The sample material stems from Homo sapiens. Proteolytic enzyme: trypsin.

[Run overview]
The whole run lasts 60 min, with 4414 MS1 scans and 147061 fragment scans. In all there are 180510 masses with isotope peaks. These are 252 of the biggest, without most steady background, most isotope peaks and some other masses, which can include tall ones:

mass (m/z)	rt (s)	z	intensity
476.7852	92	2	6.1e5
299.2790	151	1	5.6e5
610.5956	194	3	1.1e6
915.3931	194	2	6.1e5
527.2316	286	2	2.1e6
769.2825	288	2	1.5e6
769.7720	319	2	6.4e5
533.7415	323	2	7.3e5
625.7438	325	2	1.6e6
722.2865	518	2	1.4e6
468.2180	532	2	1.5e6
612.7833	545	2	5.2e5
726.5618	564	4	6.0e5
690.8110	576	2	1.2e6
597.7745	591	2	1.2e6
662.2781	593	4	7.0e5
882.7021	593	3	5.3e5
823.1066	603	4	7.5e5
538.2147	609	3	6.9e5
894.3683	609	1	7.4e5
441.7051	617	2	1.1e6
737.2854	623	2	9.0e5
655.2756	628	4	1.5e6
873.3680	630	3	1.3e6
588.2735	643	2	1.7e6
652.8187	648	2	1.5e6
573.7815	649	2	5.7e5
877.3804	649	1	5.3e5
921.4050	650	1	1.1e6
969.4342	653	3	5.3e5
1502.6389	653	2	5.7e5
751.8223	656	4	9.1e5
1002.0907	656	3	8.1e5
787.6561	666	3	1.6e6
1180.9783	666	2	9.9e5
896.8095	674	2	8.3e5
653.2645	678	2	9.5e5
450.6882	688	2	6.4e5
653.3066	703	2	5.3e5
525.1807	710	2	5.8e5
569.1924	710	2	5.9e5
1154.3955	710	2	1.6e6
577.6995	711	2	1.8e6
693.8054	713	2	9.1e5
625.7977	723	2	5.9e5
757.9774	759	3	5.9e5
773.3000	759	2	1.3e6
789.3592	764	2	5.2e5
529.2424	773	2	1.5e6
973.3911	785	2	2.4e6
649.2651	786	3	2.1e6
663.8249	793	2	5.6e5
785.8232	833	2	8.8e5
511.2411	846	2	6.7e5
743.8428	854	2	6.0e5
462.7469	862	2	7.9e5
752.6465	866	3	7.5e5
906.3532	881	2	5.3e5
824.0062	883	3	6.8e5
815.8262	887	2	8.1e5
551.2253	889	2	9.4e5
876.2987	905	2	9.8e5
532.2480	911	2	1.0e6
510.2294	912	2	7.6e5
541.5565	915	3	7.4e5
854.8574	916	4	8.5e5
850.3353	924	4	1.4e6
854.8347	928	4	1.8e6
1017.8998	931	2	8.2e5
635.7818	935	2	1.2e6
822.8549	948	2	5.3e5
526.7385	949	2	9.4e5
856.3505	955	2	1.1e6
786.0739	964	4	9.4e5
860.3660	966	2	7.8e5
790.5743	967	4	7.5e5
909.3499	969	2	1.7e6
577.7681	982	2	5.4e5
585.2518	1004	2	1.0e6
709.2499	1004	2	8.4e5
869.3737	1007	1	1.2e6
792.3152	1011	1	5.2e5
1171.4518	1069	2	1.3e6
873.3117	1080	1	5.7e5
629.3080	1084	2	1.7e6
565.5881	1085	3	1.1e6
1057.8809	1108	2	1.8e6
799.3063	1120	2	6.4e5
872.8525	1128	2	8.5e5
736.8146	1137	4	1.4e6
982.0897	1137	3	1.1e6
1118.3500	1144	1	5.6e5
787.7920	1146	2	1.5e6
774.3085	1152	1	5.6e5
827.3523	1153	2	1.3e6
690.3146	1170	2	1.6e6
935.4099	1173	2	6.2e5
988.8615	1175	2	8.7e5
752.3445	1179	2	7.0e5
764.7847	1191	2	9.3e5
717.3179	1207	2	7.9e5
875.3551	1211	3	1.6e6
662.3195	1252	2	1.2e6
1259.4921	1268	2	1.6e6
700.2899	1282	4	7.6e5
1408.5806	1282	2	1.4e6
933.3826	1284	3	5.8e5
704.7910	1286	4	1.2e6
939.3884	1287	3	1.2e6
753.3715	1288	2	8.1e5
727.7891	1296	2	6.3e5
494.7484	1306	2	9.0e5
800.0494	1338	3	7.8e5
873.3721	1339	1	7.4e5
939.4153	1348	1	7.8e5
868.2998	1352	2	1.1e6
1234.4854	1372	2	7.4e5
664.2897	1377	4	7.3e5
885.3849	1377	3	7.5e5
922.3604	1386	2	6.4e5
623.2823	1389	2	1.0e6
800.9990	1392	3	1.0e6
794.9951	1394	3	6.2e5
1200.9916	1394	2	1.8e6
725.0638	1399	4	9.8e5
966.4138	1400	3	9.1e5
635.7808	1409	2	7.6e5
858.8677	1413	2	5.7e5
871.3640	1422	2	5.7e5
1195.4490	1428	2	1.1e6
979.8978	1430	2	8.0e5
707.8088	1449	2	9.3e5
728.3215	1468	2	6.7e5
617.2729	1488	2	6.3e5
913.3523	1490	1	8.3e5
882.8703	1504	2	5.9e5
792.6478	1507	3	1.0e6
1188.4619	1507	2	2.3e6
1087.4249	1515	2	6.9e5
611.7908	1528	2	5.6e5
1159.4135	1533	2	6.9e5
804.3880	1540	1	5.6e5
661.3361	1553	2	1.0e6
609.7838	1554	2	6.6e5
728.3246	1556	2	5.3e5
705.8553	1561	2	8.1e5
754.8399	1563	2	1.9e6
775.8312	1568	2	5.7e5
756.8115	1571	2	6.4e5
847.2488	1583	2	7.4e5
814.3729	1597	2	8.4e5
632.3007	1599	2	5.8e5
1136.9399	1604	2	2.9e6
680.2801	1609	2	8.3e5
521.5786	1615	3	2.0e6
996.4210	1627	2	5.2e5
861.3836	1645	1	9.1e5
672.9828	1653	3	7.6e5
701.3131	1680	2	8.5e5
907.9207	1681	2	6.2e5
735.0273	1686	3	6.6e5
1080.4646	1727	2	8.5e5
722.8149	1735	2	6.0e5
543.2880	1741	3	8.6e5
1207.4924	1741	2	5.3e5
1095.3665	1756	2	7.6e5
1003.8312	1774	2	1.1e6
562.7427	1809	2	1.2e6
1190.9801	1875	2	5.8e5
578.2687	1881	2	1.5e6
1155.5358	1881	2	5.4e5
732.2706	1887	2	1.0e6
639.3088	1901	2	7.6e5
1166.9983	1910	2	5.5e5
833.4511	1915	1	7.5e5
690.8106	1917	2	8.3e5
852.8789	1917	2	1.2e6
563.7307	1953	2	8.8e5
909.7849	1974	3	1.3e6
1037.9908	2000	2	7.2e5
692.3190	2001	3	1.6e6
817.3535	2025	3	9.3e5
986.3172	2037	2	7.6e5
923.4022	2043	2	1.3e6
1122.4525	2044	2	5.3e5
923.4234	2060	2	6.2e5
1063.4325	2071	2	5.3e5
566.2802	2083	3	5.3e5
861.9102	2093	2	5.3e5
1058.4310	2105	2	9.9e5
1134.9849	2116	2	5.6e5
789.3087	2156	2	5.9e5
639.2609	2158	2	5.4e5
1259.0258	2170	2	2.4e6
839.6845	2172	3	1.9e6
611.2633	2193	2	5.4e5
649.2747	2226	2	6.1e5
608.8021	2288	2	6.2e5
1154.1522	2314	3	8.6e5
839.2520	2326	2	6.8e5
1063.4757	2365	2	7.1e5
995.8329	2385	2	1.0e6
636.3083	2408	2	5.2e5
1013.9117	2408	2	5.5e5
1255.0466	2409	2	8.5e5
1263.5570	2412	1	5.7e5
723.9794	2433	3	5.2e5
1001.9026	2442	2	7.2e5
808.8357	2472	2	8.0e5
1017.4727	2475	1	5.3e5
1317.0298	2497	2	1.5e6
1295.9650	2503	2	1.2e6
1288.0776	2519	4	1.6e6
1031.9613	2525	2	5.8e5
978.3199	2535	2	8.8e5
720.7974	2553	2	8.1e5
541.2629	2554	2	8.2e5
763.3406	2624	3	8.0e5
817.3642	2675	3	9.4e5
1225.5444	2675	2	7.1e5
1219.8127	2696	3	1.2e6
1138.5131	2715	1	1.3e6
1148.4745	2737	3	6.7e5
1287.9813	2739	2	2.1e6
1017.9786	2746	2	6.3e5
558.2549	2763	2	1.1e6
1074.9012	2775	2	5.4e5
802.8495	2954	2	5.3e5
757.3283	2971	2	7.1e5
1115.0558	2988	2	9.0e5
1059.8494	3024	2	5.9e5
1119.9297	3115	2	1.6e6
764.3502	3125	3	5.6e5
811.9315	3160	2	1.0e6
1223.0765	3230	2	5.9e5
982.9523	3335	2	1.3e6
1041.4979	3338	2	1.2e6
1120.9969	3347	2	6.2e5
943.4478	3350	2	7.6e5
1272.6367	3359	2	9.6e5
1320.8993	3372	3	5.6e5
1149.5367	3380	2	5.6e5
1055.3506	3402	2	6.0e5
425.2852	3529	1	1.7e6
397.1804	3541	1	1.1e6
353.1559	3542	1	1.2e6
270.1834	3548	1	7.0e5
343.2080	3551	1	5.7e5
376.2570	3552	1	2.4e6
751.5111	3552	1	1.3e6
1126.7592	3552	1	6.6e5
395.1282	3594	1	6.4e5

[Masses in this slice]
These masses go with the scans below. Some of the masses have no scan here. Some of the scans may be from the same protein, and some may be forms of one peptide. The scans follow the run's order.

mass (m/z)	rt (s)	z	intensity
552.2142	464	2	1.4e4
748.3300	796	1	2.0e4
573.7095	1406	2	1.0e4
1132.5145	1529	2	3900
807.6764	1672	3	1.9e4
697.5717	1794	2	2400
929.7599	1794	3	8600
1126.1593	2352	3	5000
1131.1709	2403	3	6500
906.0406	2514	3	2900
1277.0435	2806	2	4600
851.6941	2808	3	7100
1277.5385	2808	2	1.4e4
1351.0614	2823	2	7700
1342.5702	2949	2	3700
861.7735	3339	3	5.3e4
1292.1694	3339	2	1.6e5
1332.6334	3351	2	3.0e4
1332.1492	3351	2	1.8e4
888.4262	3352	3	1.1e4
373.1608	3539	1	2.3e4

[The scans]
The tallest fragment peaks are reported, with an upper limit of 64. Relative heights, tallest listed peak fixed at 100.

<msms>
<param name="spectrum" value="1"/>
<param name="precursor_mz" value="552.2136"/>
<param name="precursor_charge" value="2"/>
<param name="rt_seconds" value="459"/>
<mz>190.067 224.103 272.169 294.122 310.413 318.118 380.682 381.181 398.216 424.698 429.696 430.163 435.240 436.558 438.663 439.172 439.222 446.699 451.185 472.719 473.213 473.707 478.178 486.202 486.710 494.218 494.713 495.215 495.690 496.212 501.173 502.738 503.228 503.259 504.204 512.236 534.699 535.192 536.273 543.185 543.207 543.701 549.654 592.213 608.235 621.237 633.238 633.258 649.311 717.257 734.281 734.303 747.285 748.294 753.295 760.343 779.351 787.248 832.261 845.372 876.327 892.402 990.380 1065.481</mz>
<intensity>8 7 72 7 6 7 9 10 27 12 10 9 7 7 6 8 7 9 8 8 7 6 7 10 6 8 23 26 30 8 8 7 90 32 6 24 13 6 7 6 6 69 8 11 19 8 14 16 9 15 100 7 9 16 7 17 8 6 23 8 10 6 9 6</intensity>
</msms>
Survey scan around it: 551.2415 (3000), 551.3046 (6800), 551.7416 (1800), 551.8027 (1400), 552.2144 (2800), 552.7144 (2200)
Marked peaks: 272.169 (y(2) +PR), 439.172 (y(3) +S(+79.97)), 633.258 (y(5) +HG), 747.285 (y(6) +N), 876.327 (y(7) +E), 438.663 (y(7)^2), 990.380 (y(8) +N), 495.690 (y(8)^2), 608.235 (b(5)), 832.261 (b(7) +GS(+79.97)), 398.216 (y(4)-H3PO4), 478.178 (y(4)-H2O), 649.311 (y(6)-H3PO4), 430.163 (y(7)-NH3^2), 892.402 (y(8)-H3PO4), 446.699 (y(8)-H3PO4^2), 734.281 (b(7)-H3PO4), 503.228 (precursor-H3PO4^2), 543.207 (precursor-H2O^2), 543.701 (precursor-NH3^2)
Candidate sequences:
- (+42.01)-ANENHGS(+79.97)PR: 99%
From: mRNA (2'-O-methyladenosine-N(6)-)-methyltransferase (PCIF1, Q9H4Z3)

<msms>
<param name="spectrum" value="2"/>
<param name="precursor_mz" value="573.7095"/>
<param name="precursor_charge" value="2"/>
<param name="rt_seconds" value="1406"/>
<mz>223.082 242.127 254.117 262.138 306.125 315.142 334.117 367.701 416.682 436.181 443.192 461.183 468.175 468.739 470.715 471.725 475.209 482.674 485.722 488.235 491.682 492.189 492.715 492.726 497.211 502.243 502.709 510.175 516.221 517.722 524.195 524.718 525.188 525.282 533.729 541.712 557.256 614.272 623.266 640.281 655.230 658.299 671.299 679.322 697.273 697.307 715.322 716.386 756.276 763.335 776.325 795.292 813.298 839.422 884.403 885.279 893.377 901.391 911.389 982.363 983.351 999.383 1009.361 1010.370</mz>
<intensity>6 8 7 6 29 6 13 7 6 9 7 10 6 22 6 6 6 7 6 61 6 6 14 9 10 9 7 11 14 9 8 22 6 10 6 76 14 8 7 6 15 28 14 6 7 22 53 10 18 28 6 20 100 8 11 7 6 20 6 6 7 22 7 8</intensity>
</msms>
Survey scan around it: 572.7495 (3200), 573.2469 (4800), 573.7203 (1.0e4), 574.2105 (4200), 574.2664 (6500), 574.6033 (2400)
Marked peaks: 262.138 (y(2) +DK), 488.235 (y(4) +PE), 655.230 (y(5) +S(+79.97)), 756.276 (y(6) +T), 813.298 (y(7) +G), 999.383 (y(8) +W), 334.117 (b(2) +M(+15.99)W), 492.189 (b(4) +GT), 885.279 (b(7) +S(+79.97)PE), 557.256 (y(5)-H3PO4), 658.299 (y(6)-H3PO4), 715.322 (y(7)-H3PO4), 795.292 (y(7)-H2O), 901.391 (y(8)-H3PO4), 491.682 (y(8)-NH3^2), 306.125 (a(2)), 524.718 (precursor-H3PO4^2), 541.712 (precursor-CH4SO^2)
Candidate sequences:
- M(+15.99)WGTS(+79.97)PEDK: 99%
From: mRNA (2'-O-methyladenosine-N(6)-)-methyltransferase (PCIF1, Q9H4Z3)

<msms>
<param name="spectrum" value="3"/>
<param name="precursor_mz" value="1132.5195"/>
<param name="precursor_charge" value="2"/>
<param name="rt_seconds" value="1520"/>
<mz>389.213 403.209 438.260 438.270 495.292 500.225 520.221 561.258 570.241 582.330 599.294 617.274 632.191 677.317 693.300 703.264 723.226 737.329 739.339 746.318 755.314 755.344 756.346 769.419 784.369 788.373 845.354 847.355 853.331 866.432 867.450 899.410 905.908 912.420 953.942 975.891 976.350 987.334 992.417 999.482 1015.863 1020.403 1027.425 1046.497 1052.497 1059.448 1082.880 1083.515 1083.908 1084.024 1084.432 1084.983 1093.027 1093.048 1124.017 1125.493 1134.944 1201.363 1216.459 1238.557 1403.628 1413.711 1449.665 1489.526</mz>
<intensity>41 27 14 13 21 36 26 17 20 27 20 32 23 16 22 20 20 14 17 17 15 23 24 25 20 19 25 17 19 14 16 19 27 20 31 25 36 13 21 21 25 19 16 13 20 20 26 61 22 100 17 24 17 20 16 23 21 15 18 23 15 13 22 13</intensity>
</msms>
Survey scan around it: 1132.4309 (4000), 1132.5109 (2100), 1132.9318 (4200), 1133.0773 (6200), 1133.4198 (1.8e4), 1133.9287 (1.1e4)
Marked peaks: 438.270 (y(4)), 495.292 (y(5) +G), 500.225 (b(4)), 599.294 (b(5) +V), 853.331 (b(7) +SS(+79.97)), 1059.448 (b(21)^2), 784.369 (y(17)-H3PO4^2), 755.344 (b(7)-H3PO4), 1083.515 (precursor-H3PO4^2), 1124.017 (precursor-NH3^2), 1084.024 (precursor-H3PO4^2 iso1)
Candidate sequences:
- MRPDVSS(+79.97)PPSSSSTATTGPPPK: 65%
- MRPDVS(+79.97)SPPSSSSTATTGPPPK: 15%
Same sequence; the site is what is uncertain.
From: Glucocorticoid receptor (NR3C1, P04150), if the peptide is right

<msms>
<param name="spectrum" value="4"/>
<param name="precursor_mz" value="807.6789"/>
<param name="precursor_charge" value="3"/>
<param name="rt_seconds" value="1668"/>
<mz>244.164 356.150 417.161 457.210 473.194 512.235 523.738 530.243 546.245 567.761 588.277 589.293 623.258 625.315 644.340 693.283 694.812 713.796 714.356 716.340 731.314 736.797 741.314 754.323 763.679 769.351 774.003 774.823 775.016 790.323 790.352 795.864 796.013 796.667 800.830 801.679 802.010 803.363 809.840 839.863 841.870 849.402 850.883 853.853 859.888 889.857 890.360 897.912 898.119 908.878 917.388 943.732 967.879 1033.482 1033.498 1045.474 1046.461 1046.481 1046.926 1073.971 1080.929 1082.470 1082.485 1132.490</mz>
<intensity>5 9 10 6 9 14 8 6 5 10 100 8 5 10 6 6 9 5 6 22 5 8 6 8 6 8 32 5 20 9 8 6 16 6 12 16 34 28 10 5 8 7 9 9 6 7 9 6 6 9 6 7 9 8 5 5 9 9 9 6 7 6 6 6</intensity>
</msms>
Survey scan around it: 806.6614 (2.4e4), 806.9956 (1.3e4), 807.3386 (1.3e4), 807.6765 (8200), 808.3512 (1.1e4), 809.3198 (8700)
Marked peaks: 244.164 (y(2) +PK), 588.277 (y(5) +PC(+57.02)S), 716.340 (y(6) +Q), 803.363 (y(7) +S), 1045.474 (y(9) +NQ), 1132.490 (y(10) +S), 889.857 (y(16)^2), 1046.461 (y(19)^2 +SLL), 417.161 (b(4)), 530.243 (b(5) +L), 809.840 (b(15)^2), 917.388 (b(17)^2 +SQ), 457.210 (y(8)-H2O^2), 512.235 (b(5)-H2O), 625.315 (b(6)-H2O), 849.402 (b(8)-H2O), 1033.498 (b(10)-H3PO4), 736.797 (b(14)-H2O^2), 800.830 (b(15)-H2O^2), 908.878 (b(17)-NH3^2), 1080.929 (b(20)-NH3^2), 775.016 (precursor-H3PO4^3), 801.679 (precursor-H2O^3), 802.010 (precursor-NH3^3), 890.360 (y(16)^2 iso1)
Candidate sequences:
- EEASLLSHS(+79.97)PGTSNQSQPC(+57.02)SPK: 80%
- EEASLLS(+79.97)HSPGTSNQSQPC(+57.02)SPK: 10%
Same sequence; the site is what is uncertain.
From: mRNA (2'-O-methyladenosine-N(6)-)-methyltransferase (PCIF1, Q9H4Z3)

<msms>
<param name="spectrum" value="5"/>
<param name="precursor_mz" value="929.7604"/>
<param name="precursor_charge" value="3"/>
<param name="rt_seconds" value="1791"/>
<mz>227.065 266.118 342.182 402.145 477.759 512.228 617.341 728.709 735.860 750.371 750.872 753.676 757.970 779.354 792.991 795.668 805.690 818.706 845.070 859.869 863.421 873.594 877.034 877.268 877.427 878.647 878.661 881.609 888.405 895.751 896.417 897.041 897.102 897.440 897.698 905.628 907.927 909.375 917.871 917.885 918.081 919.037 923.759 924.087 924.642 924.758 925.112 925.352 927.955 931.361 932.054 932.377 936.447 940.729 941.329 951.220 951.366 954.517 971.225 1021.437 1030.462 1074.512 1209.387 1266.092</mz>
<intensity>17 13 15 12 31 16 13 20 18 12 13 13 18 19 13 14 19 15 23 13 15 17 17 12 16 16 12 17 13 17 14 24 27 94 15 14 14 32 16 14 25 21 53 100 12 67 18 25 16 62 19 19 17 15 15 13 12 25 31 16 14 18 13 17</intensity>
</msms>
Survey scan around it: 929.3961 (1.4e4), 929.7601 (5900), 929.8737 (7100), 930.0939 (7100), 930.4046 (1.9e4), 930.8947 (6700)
Marked peaks: 954.517 (y(8)), 477.759 (y(8)^2), 877.427 (y(16)^2), 512.228 (b(5)-H3PO4), 936.447 (b(9)-H3PO4), 897.102 (precursor-H3PO4^3), 923.759 (precursor-H2O^3), 924.087 (precursor-NH3^3)
Candidate sequences:
- EEAS(+79.97)LLSHSPGTSNQSQPC(+57.02)SPKPIR: 45%
- EEASLLSHS(+79.97)PGTSNQSQPC(+57.02)SPKPIR: 10%
- EEASLLS(+79.97)HSPGTSNQSQPC(+57.02)SPKPIR: 5%
Same sequence; the site is what is uncertain.
From: mRNA (2'-O-methyladenosine-N(6)-)-methyltransferase (PCIF1, Q9H4Z3), if the peptide is right

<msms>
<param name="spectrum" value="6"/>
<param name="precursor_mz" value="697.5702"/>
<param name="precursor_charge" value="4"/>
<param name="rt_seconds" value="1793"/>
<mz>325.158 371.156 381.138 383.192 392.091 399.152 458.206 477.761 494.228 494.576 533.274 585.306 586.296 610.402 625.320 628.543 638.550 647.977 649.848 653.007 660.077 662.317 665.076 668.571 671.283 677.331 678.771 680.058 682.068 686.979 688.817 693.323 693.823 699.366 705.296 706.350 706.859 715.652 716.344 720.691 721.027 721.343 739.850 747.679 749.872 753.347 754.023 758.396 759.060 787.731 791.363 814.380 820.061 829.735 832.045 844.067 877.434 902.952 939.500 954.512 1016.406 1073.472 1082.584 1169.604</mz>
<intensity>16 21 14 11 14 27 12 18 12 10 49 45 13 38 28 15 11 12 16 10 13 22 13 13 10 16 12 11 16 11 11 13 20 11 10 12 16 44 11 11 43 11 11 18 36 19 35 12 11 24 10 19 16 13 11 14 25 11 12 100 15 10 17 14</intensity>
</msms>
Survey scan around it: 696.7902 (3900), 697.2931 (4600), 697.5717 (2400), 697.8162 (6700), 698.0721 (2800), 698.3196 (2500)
Marked peaks: 610.402 (y(5)), 954.512 (y(8) +PC(+57.02)S), 477.761 (y(8)^2), 1082.584 (y(9) +Q), 1169.604 (y(10) +S), 585.306 (y(10)^2), 706.350 (y(12)^2 +NQ), 749.872 (y(13)^2 +S), 877.434 (y(16)^2 +PGT), 820.061 (y(22)^3), 533.274 (y(9)-NH3^2), 399.152 (b(4)-H3PO4), 625.320 (b(6)-H3PO4), 1016.406 (b(9)-H2O), 693.323 (precursor-NH3^4)
Candidate sequences:
- EEAS(+79.97)LLSHSPGTSNQSQPC(+57.02)SPKPIR: 45%
- EEASLLSHS(+79.97)PGTSNQSQPC(+57.02)SPKPIR: 30%
- EEASLLS(+79.97)HSPGTSNQSQPC(+57.02)SPKPIR: 15%
Same sequence; the site is what is uncertain.
From: mRNA (2'-O-methyladenosine-N(6)-)-methyltransferase (PCIF1, Q9H4Z3)

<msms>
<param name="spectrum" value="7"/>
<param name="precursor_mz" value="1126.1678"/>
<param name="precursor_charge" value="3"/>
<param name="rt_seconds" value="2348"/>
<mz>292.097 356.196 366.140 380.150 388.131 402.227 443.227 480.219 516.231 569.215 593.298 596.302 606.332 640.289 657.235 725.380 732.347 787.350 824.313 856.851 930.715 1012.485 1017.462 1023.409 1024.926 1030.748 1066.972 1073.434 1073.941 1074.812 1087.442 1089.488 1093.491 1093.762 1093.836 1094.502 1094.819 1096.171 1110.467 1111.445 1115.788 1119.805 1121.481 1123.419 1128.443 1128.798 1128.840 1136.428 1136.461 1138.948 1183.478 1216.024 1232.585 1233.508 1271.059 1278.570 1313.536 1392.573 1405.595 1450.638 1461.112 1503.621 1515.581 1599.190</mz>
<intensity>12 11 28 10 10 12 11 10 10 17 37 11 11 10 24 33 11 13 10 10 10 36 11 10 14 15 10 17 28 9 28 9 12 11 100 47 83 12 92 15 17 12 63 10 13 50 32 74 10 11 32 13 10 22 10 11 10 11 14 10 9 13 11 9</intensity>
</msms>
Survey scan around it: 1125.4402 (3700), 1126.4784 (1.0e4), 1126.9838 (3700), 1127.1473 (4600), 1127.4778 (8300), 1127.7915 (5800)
Marked peaks: nothing assigned
Candidate sequences: unknown

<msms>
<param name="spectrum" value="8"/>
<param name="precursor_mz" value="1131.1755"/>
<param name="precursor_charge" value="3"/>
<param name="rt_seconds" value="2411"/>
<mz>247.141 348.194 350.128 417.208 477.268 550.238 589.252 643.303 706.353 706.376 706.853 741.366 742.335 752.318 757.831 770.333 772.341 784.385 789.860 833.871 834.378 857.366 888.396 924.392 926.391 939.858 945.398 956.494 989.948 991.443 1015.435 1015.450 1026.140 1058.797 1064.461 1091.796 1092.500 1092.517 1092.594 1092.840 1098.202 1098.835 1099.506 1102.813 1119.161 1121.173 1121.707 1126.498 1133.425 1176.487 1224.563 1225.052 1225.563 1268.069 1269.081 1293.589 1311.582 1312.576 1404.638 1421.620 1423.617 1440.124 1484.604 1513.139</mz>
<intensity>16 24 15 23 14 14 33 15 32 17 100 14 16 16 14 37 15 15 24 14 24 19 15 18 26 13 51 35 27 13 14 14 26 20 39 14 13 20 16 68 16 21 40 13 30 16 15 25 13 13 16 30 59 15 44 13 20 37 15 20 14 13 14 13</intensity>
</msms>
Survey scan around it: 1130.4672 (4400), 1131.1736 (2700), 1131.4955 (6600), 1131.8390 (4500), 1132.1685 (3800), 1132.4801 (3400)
Marked peaks: 956.494 (y(10)), 706.353 (y(15)^2), 789.860 (y(16)^2 +S(+79.97)), 1224.563 (y(24)^2), 1268.069 (y(25)^2 +S), 1311.582 (y(26)^2 +S), 1421.620 (y(28)^2 +GY), 1015.435 (y(30)^3 +SN(+0.98)), 1064.461 (y(31)^3 +F), 348.194 (b(3) +TVF), 770.333 (b(7)), 857.366 (b(8) +S), 784.385 (y(17)-H3PO4^2), 417.208 (b(4)-H2O), 589.252 (b(6)-H2O), 752.318 (b(7)-H2O), 926.391 (b(9)-H2O), 1440.124 (b(28)-H2O^2), 742.335 (a(7))
Candidate sequences:
- TVFSN(+0.98)GYSSPSMRPDVSS(+79.97)PPSSSSTATTGPPPK: 75%
From: Glucocorticoid receptor (NR3C1, P04150), if the peptide is right

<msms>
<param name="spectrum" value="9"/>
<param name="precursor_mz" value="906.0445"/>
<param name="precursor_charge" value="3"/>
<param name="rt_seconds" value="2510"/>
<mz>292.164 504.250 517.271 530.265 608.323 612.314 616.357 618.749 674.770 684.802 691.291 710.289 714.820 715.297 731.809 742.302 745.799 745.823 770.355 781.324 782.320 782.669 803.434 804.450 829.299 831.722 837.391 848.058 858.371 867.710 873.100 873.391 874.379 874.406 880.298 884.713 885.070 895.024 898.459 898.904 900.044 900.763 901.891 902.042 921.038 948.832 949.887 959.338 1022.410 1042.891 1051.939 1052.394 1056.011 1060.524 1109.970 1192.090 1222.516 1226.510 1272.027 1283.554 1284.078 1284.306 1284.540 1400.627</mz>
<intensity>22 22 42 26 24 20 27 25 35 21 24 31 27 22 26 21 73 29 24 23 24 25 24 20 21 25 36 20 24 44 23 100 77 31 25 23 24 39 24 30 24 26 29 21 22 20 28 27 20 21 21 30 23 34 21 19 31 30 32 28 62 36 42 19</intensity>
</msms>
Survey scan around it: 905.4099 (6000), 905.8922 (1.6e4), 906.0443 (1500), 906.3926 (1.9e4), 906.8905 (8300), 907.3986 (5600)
Marked peaks: 517.271 (y(4)), 530.265 (y(9)^2), 1226.510 (y(10) +S(+79.97)), 684.802 (y(12)^2 +AA), 742.302 (y(13)^2 +D), 612.314 (b(6)), 674.770 (b(13)^2), 710.289 (b(14)^2 +A), 745.799 (b(15)^2 +A), 829.299 (b(16)^2 +S(+79.97)), 948.832 (b(18)-H2O^2), 1222.516 (b(24)-H3PO4^2), 873.391 (precursor-H3PO4^3), 884.713 (precursor-CH4SO^3), 900.044 (precursor-H2O^3)
Candidate sequences:
- M(+15.99)KPPAAC(+57.02)AGDM(+15.99)ADAAS(+79.97)PC(+57.02)SVVNDLR: 75%
- M(+15.99)KPPAAC(+57.02)AGDM(+15.99)ADAASPC(+57.02)S(+79.97)VVNDLR: 15%
Same sequence; the site is what is uncertain.
From: Thimet oligopeptidase (THOP1, P52888)

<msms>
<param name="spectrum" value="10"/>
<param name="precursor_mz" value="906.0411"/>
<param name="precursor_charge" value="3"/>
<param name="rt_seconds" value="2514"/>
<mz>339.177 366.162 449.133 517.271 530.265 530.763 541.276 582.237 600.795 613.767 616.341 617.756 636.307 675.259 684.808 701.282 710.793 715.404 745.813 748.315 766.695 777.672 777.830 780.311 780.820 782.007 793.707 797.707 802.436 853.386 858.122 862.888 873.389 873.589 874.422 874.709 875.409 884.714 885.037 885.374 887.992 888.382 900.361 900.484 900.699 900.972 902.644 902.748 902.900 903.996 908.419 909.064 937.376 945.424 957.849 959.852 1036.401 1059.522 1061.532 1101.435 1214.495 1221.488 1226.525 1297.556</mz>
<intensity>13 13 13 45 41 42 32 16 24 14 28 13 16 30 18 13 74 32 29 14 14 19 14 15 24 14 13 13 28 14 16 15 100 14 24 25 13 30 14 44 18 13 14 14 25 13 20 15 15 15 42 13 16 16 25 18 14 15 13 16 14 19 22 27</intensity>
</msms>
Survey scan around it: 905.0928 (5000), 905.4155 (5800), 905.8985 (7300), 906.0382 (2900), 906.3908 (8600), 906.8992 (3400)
Marked peaks: 517.271 (y(4)), 616.341 (y(5) +V), 715.404 (y(6) +V), 802.436 (y(7) +S), 1059.522 (y(9) +PC(+57.02)), 530.265 (y(9)^2), 1226.525 (y(10) +S(+79.97)), 613.767 (y(10)^2), 1297.556 (y(11) +A), 684.808 (y(12)^2 +A), 777.830 (y(14)^2 +AD), 937.376 (y(17)^2 +GDM(+15.99)), 541.276 (b(5)), 745.813 (b(15)^2), 957.849 (b(18)^2 +S(+79.97)PC(+57.02)), 888.382 (y(17)-H3PO4^2), 701.282 (b(14)-H2O^2), 780.311 (b(16)-H3PO4^2), 873.389 (precursor-H3PO4^3), 884.714 (precursor-CH4SO^3), 900.361 (precursor-NH3^3), 449.133 (internal DM(+15.99)AD), 530.763 (y(9)^2 iso1), 900.699 (precursor-NH3^3 iso1)
Candidate sequences:
- M(+15.99)KPPAAC(+57.02)AGDM(+15.99)ADAAS(+79.97)PC(+57.02)SVVNDLR: 90%
From: Thimet oligopeptidase (THOP1, P52888)

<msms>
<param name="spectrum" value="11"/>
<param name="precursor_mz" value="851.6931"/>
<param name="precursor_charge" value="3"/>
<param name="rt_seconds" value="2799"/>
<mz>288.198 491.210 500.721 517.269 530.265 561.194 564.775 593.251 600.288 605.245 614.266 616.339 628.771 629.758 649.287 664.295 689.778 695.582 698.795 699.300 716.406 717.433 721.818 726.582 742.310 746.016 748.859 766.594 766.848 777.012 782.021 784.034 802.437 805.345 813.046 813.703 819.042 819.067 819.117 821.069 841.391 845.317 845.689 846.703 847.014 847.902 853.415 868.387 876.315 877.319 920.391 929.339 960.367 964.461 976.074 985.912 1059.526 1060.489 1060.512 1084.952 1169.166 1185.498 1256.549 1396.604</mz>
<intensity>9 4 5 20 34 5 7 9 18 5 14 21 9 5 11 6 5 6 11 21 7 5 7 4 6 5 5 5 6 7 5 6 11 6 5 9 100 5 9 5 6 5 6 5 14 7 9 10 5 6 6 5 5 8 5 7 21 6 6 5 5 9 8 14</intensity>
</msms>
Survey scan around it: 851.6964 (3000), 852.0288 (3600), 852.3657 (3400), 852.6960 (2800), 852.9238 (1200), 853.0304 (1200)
Relative to scan 10, the neutral mass is about 163.04 Da lighter. Recurring here: that scan's y(4), y(5), y(7), y(9) and y(9)^2. Shifted by that mass, divided by the ion's charge: scan 10's b(15)^2 to 664.295 (b(14)^2 here).
Marked peaks: 288.198 (y(2) +LR), 517.269 (y(4) +ND), 616.339 (y(5) +V), 802.437 (y(7) +SV), 1059.526 (y(9) +PC(+57.02)), 530.265 (y(9)^2), 649.287 (y(11)^2 +AS(+79.97)), 742.310 (y(13)^2 +DA), 868.387 (b(9)), 1185.498 (b(12) +MAD), 593.251 (b(12)^2), 1256.549 (b(13) +A), 628.771 (b(13)^2), 664.295 (b(14)^2 +A), 564.775 (y(10)-H3PO4^2), 605.245 (y(10)-NH3^2), 600.288 (y(11)-H3PO4^2), 491.210 (b(10)-H2O^2), 1396.604 (b(15)-H3PO4), 698.795 (b(15)-H3PO4^2), 920.391 (b(19)-H3PO4^2), 960.367 (b(19)-H2O^2), 819.042 (precursor-H3PO4^3), 845.689 (precursor-H2O^3)
Candidate sequences:
- KPPAAC(+57.02)AGDMADAAS(+79.97)PC(+57.02)SVVNDLR: 90%
From: Thimet oligopeptidase (THOP1, P52888)

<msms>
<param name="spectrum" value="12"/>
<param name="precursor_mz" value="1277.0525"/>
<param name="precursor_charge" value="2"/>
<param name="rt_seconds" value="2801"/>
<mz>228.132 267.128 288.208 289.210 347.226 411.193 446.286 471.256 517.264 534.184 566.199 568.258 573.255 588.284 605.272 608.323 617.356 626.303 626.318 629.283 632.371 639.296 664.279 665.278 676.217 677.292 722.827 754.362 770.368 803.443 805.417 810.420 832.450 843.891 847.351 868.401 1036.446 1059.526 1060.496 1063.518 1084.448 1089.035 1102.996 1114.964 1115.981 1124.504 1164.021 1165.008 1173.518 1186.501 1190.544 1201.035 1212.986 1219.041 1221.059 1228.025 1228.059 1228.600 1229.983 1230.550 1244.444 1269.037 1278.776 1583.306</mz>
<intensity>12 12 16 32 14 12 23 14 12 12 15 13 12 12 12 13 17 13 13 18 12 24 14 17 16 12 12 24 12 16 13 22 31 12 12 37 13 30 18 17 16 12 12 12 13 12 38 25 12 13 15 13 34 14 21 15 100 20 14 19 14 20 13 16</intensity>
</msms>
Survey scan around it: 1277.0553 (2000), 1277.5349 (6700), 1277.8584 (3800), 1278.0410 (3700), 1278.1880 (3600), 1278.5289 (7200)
The same neutral mass as scan 11, in a different charge state and at about the same time. Shared peaks include scan 11's b(9), y(4) and y(9).
Marked peaks: 288.208 (y(2) +LR), 517.264 (y(4) +ND), 1059.526 (y(9)), 1212.986 (y(23)^2), 868.401 (b(9)), 1164.021 (y(23)-H3PO4^2), 1084.448 (b(22)-H3PO4^2), 1228.059 (precursor-H3PO4^2), 568.258 (internal PPAAC(+57.02)A)
Candidate sequences:
- KPPAAC(+57.02)AGDMADAAS(+79.97)PC(+57.02)SVVNDLR: 60%
From: Thimet oligopeptidase (THOP1, P52888), if the peptide is right

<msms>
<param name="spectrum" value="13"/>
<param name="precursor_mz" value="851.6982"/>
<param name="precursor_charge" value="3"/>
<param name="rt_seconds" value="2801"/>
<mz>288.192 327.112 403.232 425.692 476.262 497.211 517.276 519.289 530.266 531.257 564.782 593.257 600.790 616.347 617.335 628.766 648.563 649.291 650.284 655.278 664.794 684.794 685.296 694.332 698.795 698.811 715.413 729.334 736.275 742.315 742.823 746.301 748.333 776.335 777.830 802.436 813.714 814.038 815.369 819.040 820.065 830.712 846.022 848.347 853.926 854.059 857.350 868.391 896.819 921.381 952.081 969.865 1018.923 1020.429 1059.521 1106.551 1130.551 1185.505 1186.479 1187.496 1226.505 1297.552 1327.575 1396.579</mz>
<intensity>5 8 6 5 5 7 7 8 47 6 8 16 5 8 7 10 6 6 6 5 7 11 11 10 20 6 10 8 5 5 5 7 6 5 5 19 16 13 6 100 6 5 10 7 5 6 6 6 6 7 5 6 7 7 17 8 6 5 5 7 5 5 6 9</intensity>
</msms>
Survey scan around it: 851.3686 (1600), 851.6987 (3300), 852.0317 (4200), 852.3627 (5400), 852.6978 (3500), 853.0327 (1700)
Same precursor as scan 11 and at about the same time. Recurring here: scan 11's b(13)^2, y(4), y(5), y(7), y(9), y(9)^2, y(11)^2 and y(13)^2.
Marked peaks: 403.232 (y(3) +DLR), 517.276 (y(4) +N), 616.347 (y(5) +V), 715.413 (y(6) +V), 802.436 (y(7) +S), 1059.521 (y(9) +PC(+57.02)), 530.266 (y(9)^2), 1226.505 (y(10) +S(+79.97)), 1297.552 (y(11) +A), 649.291 (y(11)^2), 684.794 (y(12)^2 +A), 742.315 (y(13)^2 +D), 777.830 (y(14)^2 +A), 868.391 (b(9)), 1185.505 (b(12) +MAD), 593.257 (b(12)^2), 628.766 (b(13)^2 +A), 1327.575 (b(14) +A), 1018.923 (b(20)^2), 564.782 (y(10)-H3PO4^2), 425.692 (b(9)-H2O^2), 655.278 (b(14)-H2O^2), 1396.579 (b(15)-H3PO4), 698.811 (b(15)-H3PO4^2), 819.040 (precursor-H3PO4^3), 846.022 (precursor-NH3^3), 685.296 (y(12)^2 iso1), 742.823 (y(13)^2 iso1)
Candidate sequences:
- KPPAAC(+57.02)AGDMADAAS(+79.97)PC(+57.02)SVVNDLR: 99%
From: Thimet oligopeptidase (THOP1, P52888)

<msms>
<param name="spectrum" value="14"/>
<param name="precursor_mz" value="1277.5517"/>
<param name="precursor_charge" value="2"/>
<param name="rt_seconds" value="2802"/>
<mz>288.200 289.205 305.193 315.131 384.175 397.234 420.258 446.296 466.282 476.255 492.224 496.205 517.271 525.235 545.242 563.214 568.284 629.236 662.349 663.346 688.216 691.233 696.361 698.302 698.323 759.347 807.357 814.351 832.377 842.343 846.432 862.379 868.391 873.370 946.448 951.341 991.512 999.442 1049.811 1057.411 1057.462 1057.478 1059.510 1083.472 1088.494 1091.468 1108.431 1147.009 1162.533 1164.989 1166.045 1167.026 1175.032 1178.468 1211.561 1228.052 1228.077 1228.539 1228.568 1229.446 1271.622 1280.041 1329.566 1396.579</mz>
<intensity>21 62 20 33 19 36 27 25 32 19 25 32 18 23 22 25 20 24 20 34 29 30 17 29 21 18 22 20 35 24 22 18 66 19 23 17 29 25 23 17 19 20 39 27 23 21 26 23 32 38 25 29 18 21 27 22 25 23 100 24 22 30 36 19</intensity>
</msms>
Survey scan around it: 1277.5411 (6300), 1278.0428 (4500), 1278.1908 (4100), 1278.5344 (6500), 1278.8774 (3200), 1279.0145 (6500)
Marked peaks: 288.200 (y(2) +LR), 517.271 (y(4) +ND), 1059.510 (y(9)), 696.361 (b(7)), 868.391 (b(9) +GD), 999.442 (b(10) +M), 305.193 (b(3)-H2O), 1396.579 (b(15)-H3PO4), 1228.052 (precursor-H3PO4^2)
Candidate sequences:
- KPPAAC(+57.02)AGDMADAAS(+79.97)PC(+57.02)SVVNDLR via the M+1 peak: 55%
From: Thimet oligopeptidase (THOP1, P52888), if the peptide is right

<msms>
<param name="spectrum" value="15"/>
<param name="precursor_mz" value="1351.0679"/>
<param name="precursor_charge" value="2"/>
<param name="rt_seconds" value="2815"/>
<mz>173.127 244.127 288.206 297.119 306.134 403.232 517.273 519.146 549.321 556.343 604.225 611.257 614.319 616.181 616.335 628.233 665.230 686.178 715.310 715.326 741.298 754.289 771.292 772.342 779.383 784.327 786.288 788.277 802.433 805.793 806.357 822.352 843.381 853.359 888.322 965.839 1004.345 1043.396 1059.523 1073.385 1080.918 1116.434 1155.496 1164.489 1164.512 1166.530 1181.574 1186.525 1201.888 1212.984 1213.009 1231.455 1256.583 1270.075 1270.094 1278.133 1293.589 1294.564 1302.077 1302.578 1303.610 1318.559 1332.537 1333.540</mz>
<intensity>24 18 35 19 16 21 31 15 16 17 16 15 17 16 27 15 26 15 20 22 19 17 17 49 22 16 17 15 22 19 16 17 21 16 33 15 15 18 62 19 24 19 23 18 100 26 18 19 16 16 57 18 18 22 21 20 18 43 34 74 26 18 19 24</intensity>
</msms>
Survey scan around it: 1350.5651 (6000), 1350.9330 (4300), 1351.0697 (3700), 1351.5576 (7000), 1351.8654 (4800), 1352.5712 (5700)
Marked peaks: 288.206 (y(2) +LR), 403.232 (y(3) +D), 517.273 (y(4) +N), 616.335 (y(5) +V), 802.433 (y(7) +SV), 1059.523 (y(9) +PC(+57.02)), 1164.489 (y(22)^2), 1213.009 (y(23)^2 +P), 772.342 (b(7)), 843.381 (b(8) +A), 1332.537 (b(13)), 779.383 (b(8)-CH4SO), 1318.559 (precursor-CH4SO^2), 1333.540 (b(13) iso1)
Candidate sequences:
- M(+15.99)KPPAAC(+57.02)AGDMADAAS(+79.97)PC(+57.02)SVVNDLR via the M+1 peak: 85%
From: Thimet oligopeptidase (THOP1, P52888)

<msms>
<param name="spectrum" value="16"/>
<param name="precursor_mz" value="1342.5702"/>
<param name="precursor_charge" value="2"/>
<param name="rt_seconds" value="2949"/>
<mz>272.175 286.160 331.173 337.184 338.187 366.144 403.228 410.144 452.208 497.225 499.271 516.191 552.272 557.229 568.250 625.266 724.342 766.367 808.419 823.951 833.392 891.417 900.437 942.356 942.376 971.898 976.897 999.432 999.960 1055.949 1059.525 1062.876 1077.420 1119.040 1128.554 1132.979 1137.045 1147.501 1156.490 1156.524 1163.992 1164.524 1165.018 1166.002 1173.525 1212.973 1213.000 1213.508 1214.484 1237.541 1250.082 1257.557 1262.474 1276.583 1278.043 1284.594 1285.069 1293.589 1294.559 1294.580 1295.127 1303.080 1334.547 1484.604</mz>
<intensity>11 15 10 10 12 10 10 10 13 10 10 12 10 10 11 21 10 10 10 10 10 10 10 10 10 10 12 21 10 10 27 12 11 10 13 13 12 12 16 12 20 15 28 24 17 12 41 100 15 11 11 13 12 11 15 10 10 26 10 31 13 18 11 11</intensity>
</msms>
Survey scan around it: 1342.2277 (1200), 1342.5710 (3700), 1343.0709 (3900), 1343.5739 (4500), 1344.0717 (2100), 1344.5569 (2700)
Compared with scan 13, the neutral mass is about 131.05 Da heavier. Shared peaks include that scan's y(3) and y(9). Shifted by that mass: that scan's b(9) to 999.432 (b(10) here).
Marked peaks: 403.228 (y(3) +DLR), 1059.525 (y(9)), 1213.000 (y(23)^2), 999.432 (b(10)), 499.271 (y(4)-H2O), 1128.554 (y(10)-H3PO4), 1163.992 (y(23)-H3PO4^2), 1293.589 (precursor-H3PO4^2), 1213.508 (y(23)^2 iso1)
Candidate sequences:
- MKPPAAC(+57.02)AGDMADAAS(+79.97)PC(+57.02)SVVNDLR: 60%
From: Thimet oligopeptidase (THOP1, P52888), if the peptide is right

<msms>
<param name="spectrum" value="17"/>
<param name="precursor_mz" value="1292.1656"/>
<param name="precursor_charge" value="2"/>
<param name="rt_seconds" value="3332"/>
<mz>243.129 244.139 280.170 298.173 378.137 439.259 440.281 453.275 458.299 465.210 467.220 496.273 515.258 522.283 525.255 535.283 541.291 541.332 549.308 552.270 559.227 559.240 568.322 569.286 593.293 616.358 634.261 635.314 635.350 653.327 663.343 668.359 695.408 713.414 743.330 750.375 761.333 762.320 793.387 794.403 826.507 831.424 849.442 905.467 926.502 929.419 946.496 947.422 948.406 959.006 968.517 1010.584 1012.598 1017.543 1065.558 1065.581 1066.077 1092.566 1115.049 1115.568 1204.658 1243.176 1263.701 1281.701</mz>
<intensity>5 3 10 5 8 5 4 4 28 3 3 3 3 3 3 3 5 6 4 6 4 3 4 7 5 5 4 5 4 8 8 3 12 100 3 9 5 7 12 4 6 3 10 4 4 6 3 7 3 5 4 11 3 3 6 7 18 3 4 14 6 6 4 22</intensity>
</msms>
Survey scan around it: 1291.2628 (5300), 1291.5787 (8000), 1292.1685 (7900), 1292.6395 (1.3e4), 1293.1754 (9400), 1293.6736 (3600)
Marked peaks: 458.299 (y(4)), 616.358 (y(6) +GT), 713.414 (y(7) +P), 826.507 (y(8) +I), 1010.584 (y(10) +PS), 1281.701 (y(13) +PSS), 453.275 (b(4)), 440.281 (y(4)-H2O), 541.332 (y(5)-H2O), 695.408 (y(7)-H2O), 1263.701 (y(13)-H2O), 1065.581 (y(22)-H3PO4^2), 1204.658 (b(12)-H3PO4), 1243.176 (precursor-H3PO4^2), 298.173 (internal PVT), 496.273 (internal PVTPT)
Candidate sequences:
- IEIPVTPTGQS(+79.97)VPSSPSIPGTPTLK: 55%
- IEIPVT(+79.97)PTGQSVPSSPSIPGTPTLK: 25%
Same sequence; the site is what is uncertain.
From: mRNA (2'-O-methyladenosine-N(6)-)-methyltransferase (PCIF1, Q9H4Z3), if the peptide is right

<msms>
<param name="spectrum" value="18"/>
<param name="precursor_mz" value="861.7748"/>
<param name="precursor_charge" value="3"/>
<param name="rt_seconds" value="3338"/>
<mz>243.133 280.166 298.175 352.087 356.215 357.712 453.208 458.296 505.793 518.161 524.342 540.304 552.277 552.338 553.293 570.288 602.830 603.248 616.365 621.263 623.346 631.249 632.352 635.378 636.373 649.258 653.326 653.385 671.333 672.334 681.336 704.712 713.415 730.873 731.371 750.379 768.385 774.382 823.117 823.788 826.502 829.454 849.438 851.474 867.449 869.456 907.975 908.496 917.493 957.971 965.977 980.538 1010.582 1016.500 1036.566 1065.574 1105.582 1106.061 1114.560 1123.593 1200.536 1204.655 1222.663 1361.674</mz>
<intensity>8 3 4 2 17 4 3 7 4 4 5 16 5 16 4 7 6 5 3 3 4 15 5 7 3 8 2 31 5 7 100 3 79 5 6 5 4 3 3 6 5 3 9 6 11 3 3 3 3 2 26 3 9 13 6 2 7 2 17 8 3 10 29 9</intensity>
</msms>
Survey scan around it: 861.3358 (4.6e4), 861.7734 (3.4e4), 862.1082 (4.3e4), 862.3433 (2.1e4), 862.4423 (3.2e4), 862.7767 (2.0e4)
Marked peaks: 458.296 (y(4)), 616.365 (y(6) +GT), 713.415 (y(7) +P), 826.502 (y(8) +I), 1010.582 (y(10) +PS), 505.793 (y(10)^2), 1361.674 (y(13) +PSS(+79.97)), 681.336 (y(13)^2), 730.873 (y(14)^2 +V), 774.382 (y(15)^2 +S), 965.977 (y(19)^2), 1016.500 (y(20)^2 +T), 1114.560 (y(22)^2 +PV), 243.133 (b(2) +IE), 356.215 (b(3) +I), 552.338 (b(5) +PV), 653.385 (b(6) +T), 851.474 (b(8) +PT), 908.496 (b(9) +G), 1036.566 (b(10) +Q), 1123.593 (b(11) +S), 1222.663 (b(12) +V), 540.304 (y(11)-H3PO4^2), 632.352 (y(13)-H3PO4^2), 672.334 (y(13)-H2O^2), 1065.574 (y(22)-H3PO4^2), 635.378 (b(6)-H2O), 1105.582 (b(11)-H2O), 1204.655 (b(12)-H2O), 524.342 (a(5)), 280.166 (internal PVT-H2O), 298.175 (internal PVT), 352.087 (internal PSS(+79.97)), 553.293 (internal PVTPTG), 570.288 (internal PTGQSV), 649.258 (internal PSS(+79.97)PSI), 731.371 (y(14)^2 iso1)
Candidate sequences:
- IEIPVTPTGQSVPSS(+79.97)PSIPGTPTLK: 90%
- IEIPVTPTGQSVPS(+79.97)SPSIPGTPTLK: 10%
Same sequence; the site is what is uncertain.
From: mRNA (2'-O-methyladenosine-N(6)-)-methyltransferase (PCIF1, Q9H4Z3)

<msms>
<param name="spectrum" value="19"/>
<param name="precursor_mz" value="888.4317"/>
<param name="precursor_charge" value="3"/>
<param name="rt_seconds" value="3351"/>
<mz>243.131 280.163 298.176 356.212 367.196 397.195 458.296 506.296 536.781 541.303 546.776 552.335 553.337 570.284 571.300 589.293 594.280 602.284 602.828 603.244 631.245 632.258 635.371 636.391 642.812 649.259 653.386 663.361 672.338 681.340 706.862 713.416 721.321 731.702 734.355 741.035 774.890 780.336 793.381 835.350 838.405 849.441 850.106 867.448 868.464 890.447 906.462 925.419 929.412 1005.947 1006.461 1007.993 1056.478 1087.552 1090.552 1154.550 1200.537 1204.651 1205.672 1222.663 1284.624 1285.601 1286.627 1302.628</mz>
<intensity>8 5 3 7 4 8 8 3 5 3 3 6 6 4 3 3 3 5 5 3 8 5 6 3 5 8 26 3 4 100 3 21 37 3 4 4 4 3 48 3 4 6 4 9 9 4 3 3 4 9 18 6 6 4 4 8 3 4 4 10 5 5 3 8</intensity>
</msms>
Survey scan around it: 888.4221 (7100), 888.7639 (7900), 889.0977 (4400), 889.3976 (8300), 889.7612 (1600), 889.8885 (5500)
Marked peaks: 458.296 (y(4)), 793.381 (y(7) +PGT(+79.97)), 397.195 (y(7)^2), 906.462 (y(8) +I), 1090.552 (y(10) +PS), 589.293 (y(11)^2 +S), 681.340 (y(13)^2 +PS), 838.405 (y(16)^2 +QSV), 1005.947 (y(19)^2 +PT(+79.97)G), 1056.478 (y(20)^2 +T), 1154.550 (y(22)^2 +PV), 243.131 (b(2) +IE), 356.212 (b(3) +I), 552.335 (b(5) +PV), 653.386 (b(6) +T), 1302.628 (b(12)), 536.781 (y(10)-H2O^2), 672.338 (y(13)-H2O^2), 635.371 (b(6)-H2O), 1204.651 (b(12)-H3PO4), 1284.624 (b(12)-H2O), 1285.601 (b(12)-NH3), 280.163 (internal PVT-H2O), 298.176 (internal PVT)
Candidate sequences:
- IEIPVTPT(+79.97)GQSVPSSPSIPGT(+79.97)PTLK: 35%
- IEIPVTPTGQS(+79.97)VPSSPSIPGT(+79.97)PTLK: 25%
- IEIPVTPTGQSVPS(+79.97)SPSIPGT(+79.97)PTLK: 15%
- IEIPVTPTGQSVPSS(+79.97)PSIPGT(+79.97)PTLK: 10%
Same sequence; the site is what is uncertain.
From: mRNA (2'-O-methyladenosine-N(6)-)-methyltransferase (PCIF1, Q9H4Z3), if the peptide is right

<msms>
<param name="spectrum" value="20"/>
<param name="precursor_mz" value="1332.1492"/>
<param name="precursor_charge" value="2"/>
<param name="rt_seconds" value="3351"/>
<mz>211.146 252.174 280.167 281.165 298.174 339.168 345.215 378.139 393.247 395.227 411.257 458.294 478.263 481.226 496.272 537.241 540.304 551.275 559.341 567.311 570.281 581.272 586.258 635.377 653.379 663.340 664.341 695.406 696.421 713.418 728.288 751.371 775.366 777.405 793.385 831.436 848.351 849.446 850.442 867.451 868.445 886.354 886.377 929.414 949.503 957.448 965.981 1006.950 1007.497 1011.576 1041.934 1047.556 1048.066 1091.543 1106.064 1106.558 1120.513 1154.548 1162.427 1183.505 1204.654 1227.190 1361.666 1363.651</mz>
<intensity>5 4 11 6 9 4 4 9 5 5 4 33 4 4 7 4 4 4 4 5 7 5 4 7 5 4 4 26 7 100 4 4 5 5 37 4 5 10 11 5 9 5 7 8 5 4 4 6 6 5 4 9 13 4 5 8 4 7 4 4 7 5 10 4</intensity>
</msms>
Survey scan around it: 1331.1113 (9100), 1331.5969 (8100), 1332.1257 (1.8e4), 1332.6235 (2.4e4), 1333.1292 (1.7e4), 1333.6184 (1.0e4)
Marked peaks: 458.294 (y(4)), 793.385 (y(7) +PGT(+79.97)), 1361.666 (y(13)), 957.448 (y(18)^2), 1154.548 (y(22)^2), 653.379 (b(6)), 695.406 (y(7)-H3PO4), 775.366 (y(7)-H2O), 1007.497 (y(20)-H3PO4^2), 635.377 (b(6)-H2O), 1204.654 (b(12)-H3PO4), 280.167 (internal PVT-H2O), 298.174 (internal PVT), 395.227 (internal PVTP), 411.257 (internal IPVT), 496.272 (internal PVTPT)
Candidate sequences:
- IEIPVTPTGQS(+79.97)VPSSPSIPGT(+79.97)PTLK: 20%
- IEIPVTPTGQS(+79.97)VPSS(+79.97)PSIPGTPTLK: 15%
- IEIPVTPTGQS(+79.97)VPSSPS(+79.97)IPGTPTLK: 10%
- IEIPVT(+79.97)PTGQSVPSSPSIPGT(+79.97)PTLK: 10%
Same sequence; the site is what is uncertain.
From: mRNA (2'-O-methyladenosine-N(6)-)-methyltransferase (PCIF1, Q9H4Z3), if the peptide is right

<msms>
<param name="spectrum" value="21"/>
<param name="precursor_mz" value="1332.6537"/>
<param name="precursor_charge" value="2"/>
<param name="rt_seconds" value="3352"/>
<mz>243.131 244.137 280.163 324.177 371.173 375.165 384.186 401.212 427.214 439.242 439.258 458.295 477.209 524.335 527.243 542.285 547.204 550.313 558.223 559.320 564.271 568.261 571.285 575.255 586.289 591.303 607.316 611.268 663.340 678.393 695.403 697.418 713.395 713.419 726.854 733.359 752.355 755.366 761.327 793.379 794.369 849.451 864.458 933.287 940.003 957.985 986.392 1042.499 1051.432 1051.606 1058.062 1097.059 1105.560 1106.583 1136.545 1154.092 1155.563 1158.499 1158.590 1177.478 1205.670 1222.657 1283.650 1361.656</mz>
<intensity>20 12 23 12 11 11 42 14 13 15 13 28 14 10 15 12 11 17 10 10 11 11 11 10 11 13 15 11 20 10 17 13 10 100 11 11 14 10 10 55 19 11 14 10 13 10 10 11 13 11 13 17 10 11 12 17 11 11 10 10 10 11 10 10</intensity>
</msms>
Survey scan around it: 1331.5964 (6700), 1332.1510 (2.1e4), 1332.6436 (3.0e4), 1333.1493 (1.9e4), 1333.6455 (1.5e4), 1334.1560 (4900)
Marked peaks: 458.295 (y(4)), 793.379 (y(7) +PGT(+79.97)), 243.131 (b(2) +IE), 1222.657 (b(12)), 695.403 (y(7)-H3PO4), 1105.560 (y(22)-H3PO4^2), 1106.583 (b(11)-NH3)
Candidate sequences:
- IEIPVTPTGQSVPSS(+79.97)PSIPGT(+79.97)PTLK via the M+1 peak: 20%
- IEIPVTPTGQSVPS(+79.97)SPSIPGT(+79.97)PTLK via the M+1 peak: 10%
- IEIPVTPTGQS(+79.97)VPSSPSIPGT(+79.97)PTLK via the M+1 peak: 5%
- IEIPVT(+79.97)PTGQSVPSSPSIPGT(+79.97)PTLK via the M+1 peak: 5%
Same sequence; the site is what is uncertain.
From: mRNA (2'-O-methyladenosine-N(6)-)-methyltransferase (PCIF1, Q9H4Z3), if the peptide is right

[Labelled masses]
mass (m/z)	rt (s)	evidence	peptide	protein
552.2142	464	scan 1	(+42.01)-ANENHGS(+79.97)PR	PCIF1
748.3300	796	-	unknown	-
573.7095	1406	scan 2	M(+15.99)WGTS(+79.97)PEDK	PCIF1
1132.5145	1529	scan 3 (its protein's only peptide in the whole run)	MRPDVSS(+79.97)PPSSSSTATTGPPPK (uncertain)	NR3C1, if the peptide is right (rests on one peptide)
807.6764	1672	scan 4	EEASLLSHS(+79.97)PGTSNQSQPC(+57.02)SPK (site uncertain)	PCIF1
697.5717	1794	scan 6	EEAS(+79.97)LLSHSPGTSNQSQPC(+57.02)SPKPIR (site uncertain)	PCIF1
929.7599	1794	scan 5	EEAS(+79.97)LLSHSPGTSNQSQPC(+57.02)SPKPIR (only a guess)	PCIF1, if the peptide is right
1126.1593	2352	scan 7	unknown	-
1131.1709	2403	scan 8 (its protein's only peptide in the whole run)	TVFSN(+0.98)GYSSPSMRPDVSS(+79.97)PPSSSSTATTGPPPK (uncertain)	NR3C1, if the peptide is right (rests on one peptide)
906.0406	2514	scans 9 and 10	M(+15.99)KPPAAC(+57.02)AGDM(+15.99)ADAAS(+79.97)PC(+57.02)SVVNDLR	THOP1
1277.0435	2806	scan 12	KPPAAC(+57.02)AGDMADAAS(+79.97)PC(+57.02)SVVNDLR (uncertain)	THOP1, if the peptide is right
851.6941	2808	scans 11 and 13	KPPAAC(+57.02)AGDMADAAS(+79.97)PC(+57.02)SVVNDLR	THOP1
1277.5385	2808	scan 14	KPPAAC(+57.02)AGDMADAAS(+79.97)PC(+57.02)SVVNDLR via the M+1 peak (uncertain)	THOP1, if the peptide is right
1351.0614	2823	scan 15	M(+15.99)KPPAAC(+57.02)AGDMADAAS(+79.97)PC(+57.02)SVVNDLR via the M+1 peak	THOP1
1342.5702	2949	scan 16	MKPPAAC(+57.02)AGDMADAAS(+79.97)PC(+57.02)SVVNDLR (uncertain)	THOP1, if the peptide is right
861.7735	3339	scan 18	IEIPVTPTGQSVPSS(+79.97)PSIPGTPTLK (site uncertain)	PCIF1
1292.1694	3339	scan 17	IEIPVTPTGQS(+79.97)VPSSPSIPGTPTLK (uncertain)	PCIF1, if the peptide is right
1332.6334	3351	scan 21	IEIPVTPTGQSVPSS(+79.97)PSIPGT(+79.97)PTLK via the M+1 peak (only a guess)	PCIF1, if the peptide is right
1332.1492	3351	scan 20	IEIPVTPTGQS(+79.97)VPSSPSIPGT(+79.97)PTLK (only a guess)	PCIF1, if the peptide is right
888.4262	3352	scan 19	IEIPVTPT(+79.97)GQSVPSSPSIPGT(+79.97)PTLK (only a guess)	PCIF1, if the peptide is right
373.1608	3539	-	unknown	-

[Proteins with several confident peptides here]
- Scans 1, 2, 4, 6 and 18: 5 peptides of mRNA (2'-O-methyladenosine-N(6)-)-methyltransferase (PCIF1, Q9H4Z3). These scans cover residues 2-35 and 130-163 of its 704 residues. Scans 5, 17, 19, 20 and 21 may belong here too.
- Scans 9, 10, 11, 13 and 15: 2 peptides of Thimet oligopeptidase (THOP1, P52888). These scans cover residues 1-25 of its 689 residues. Scans 12, 14 and 16 may belong here too.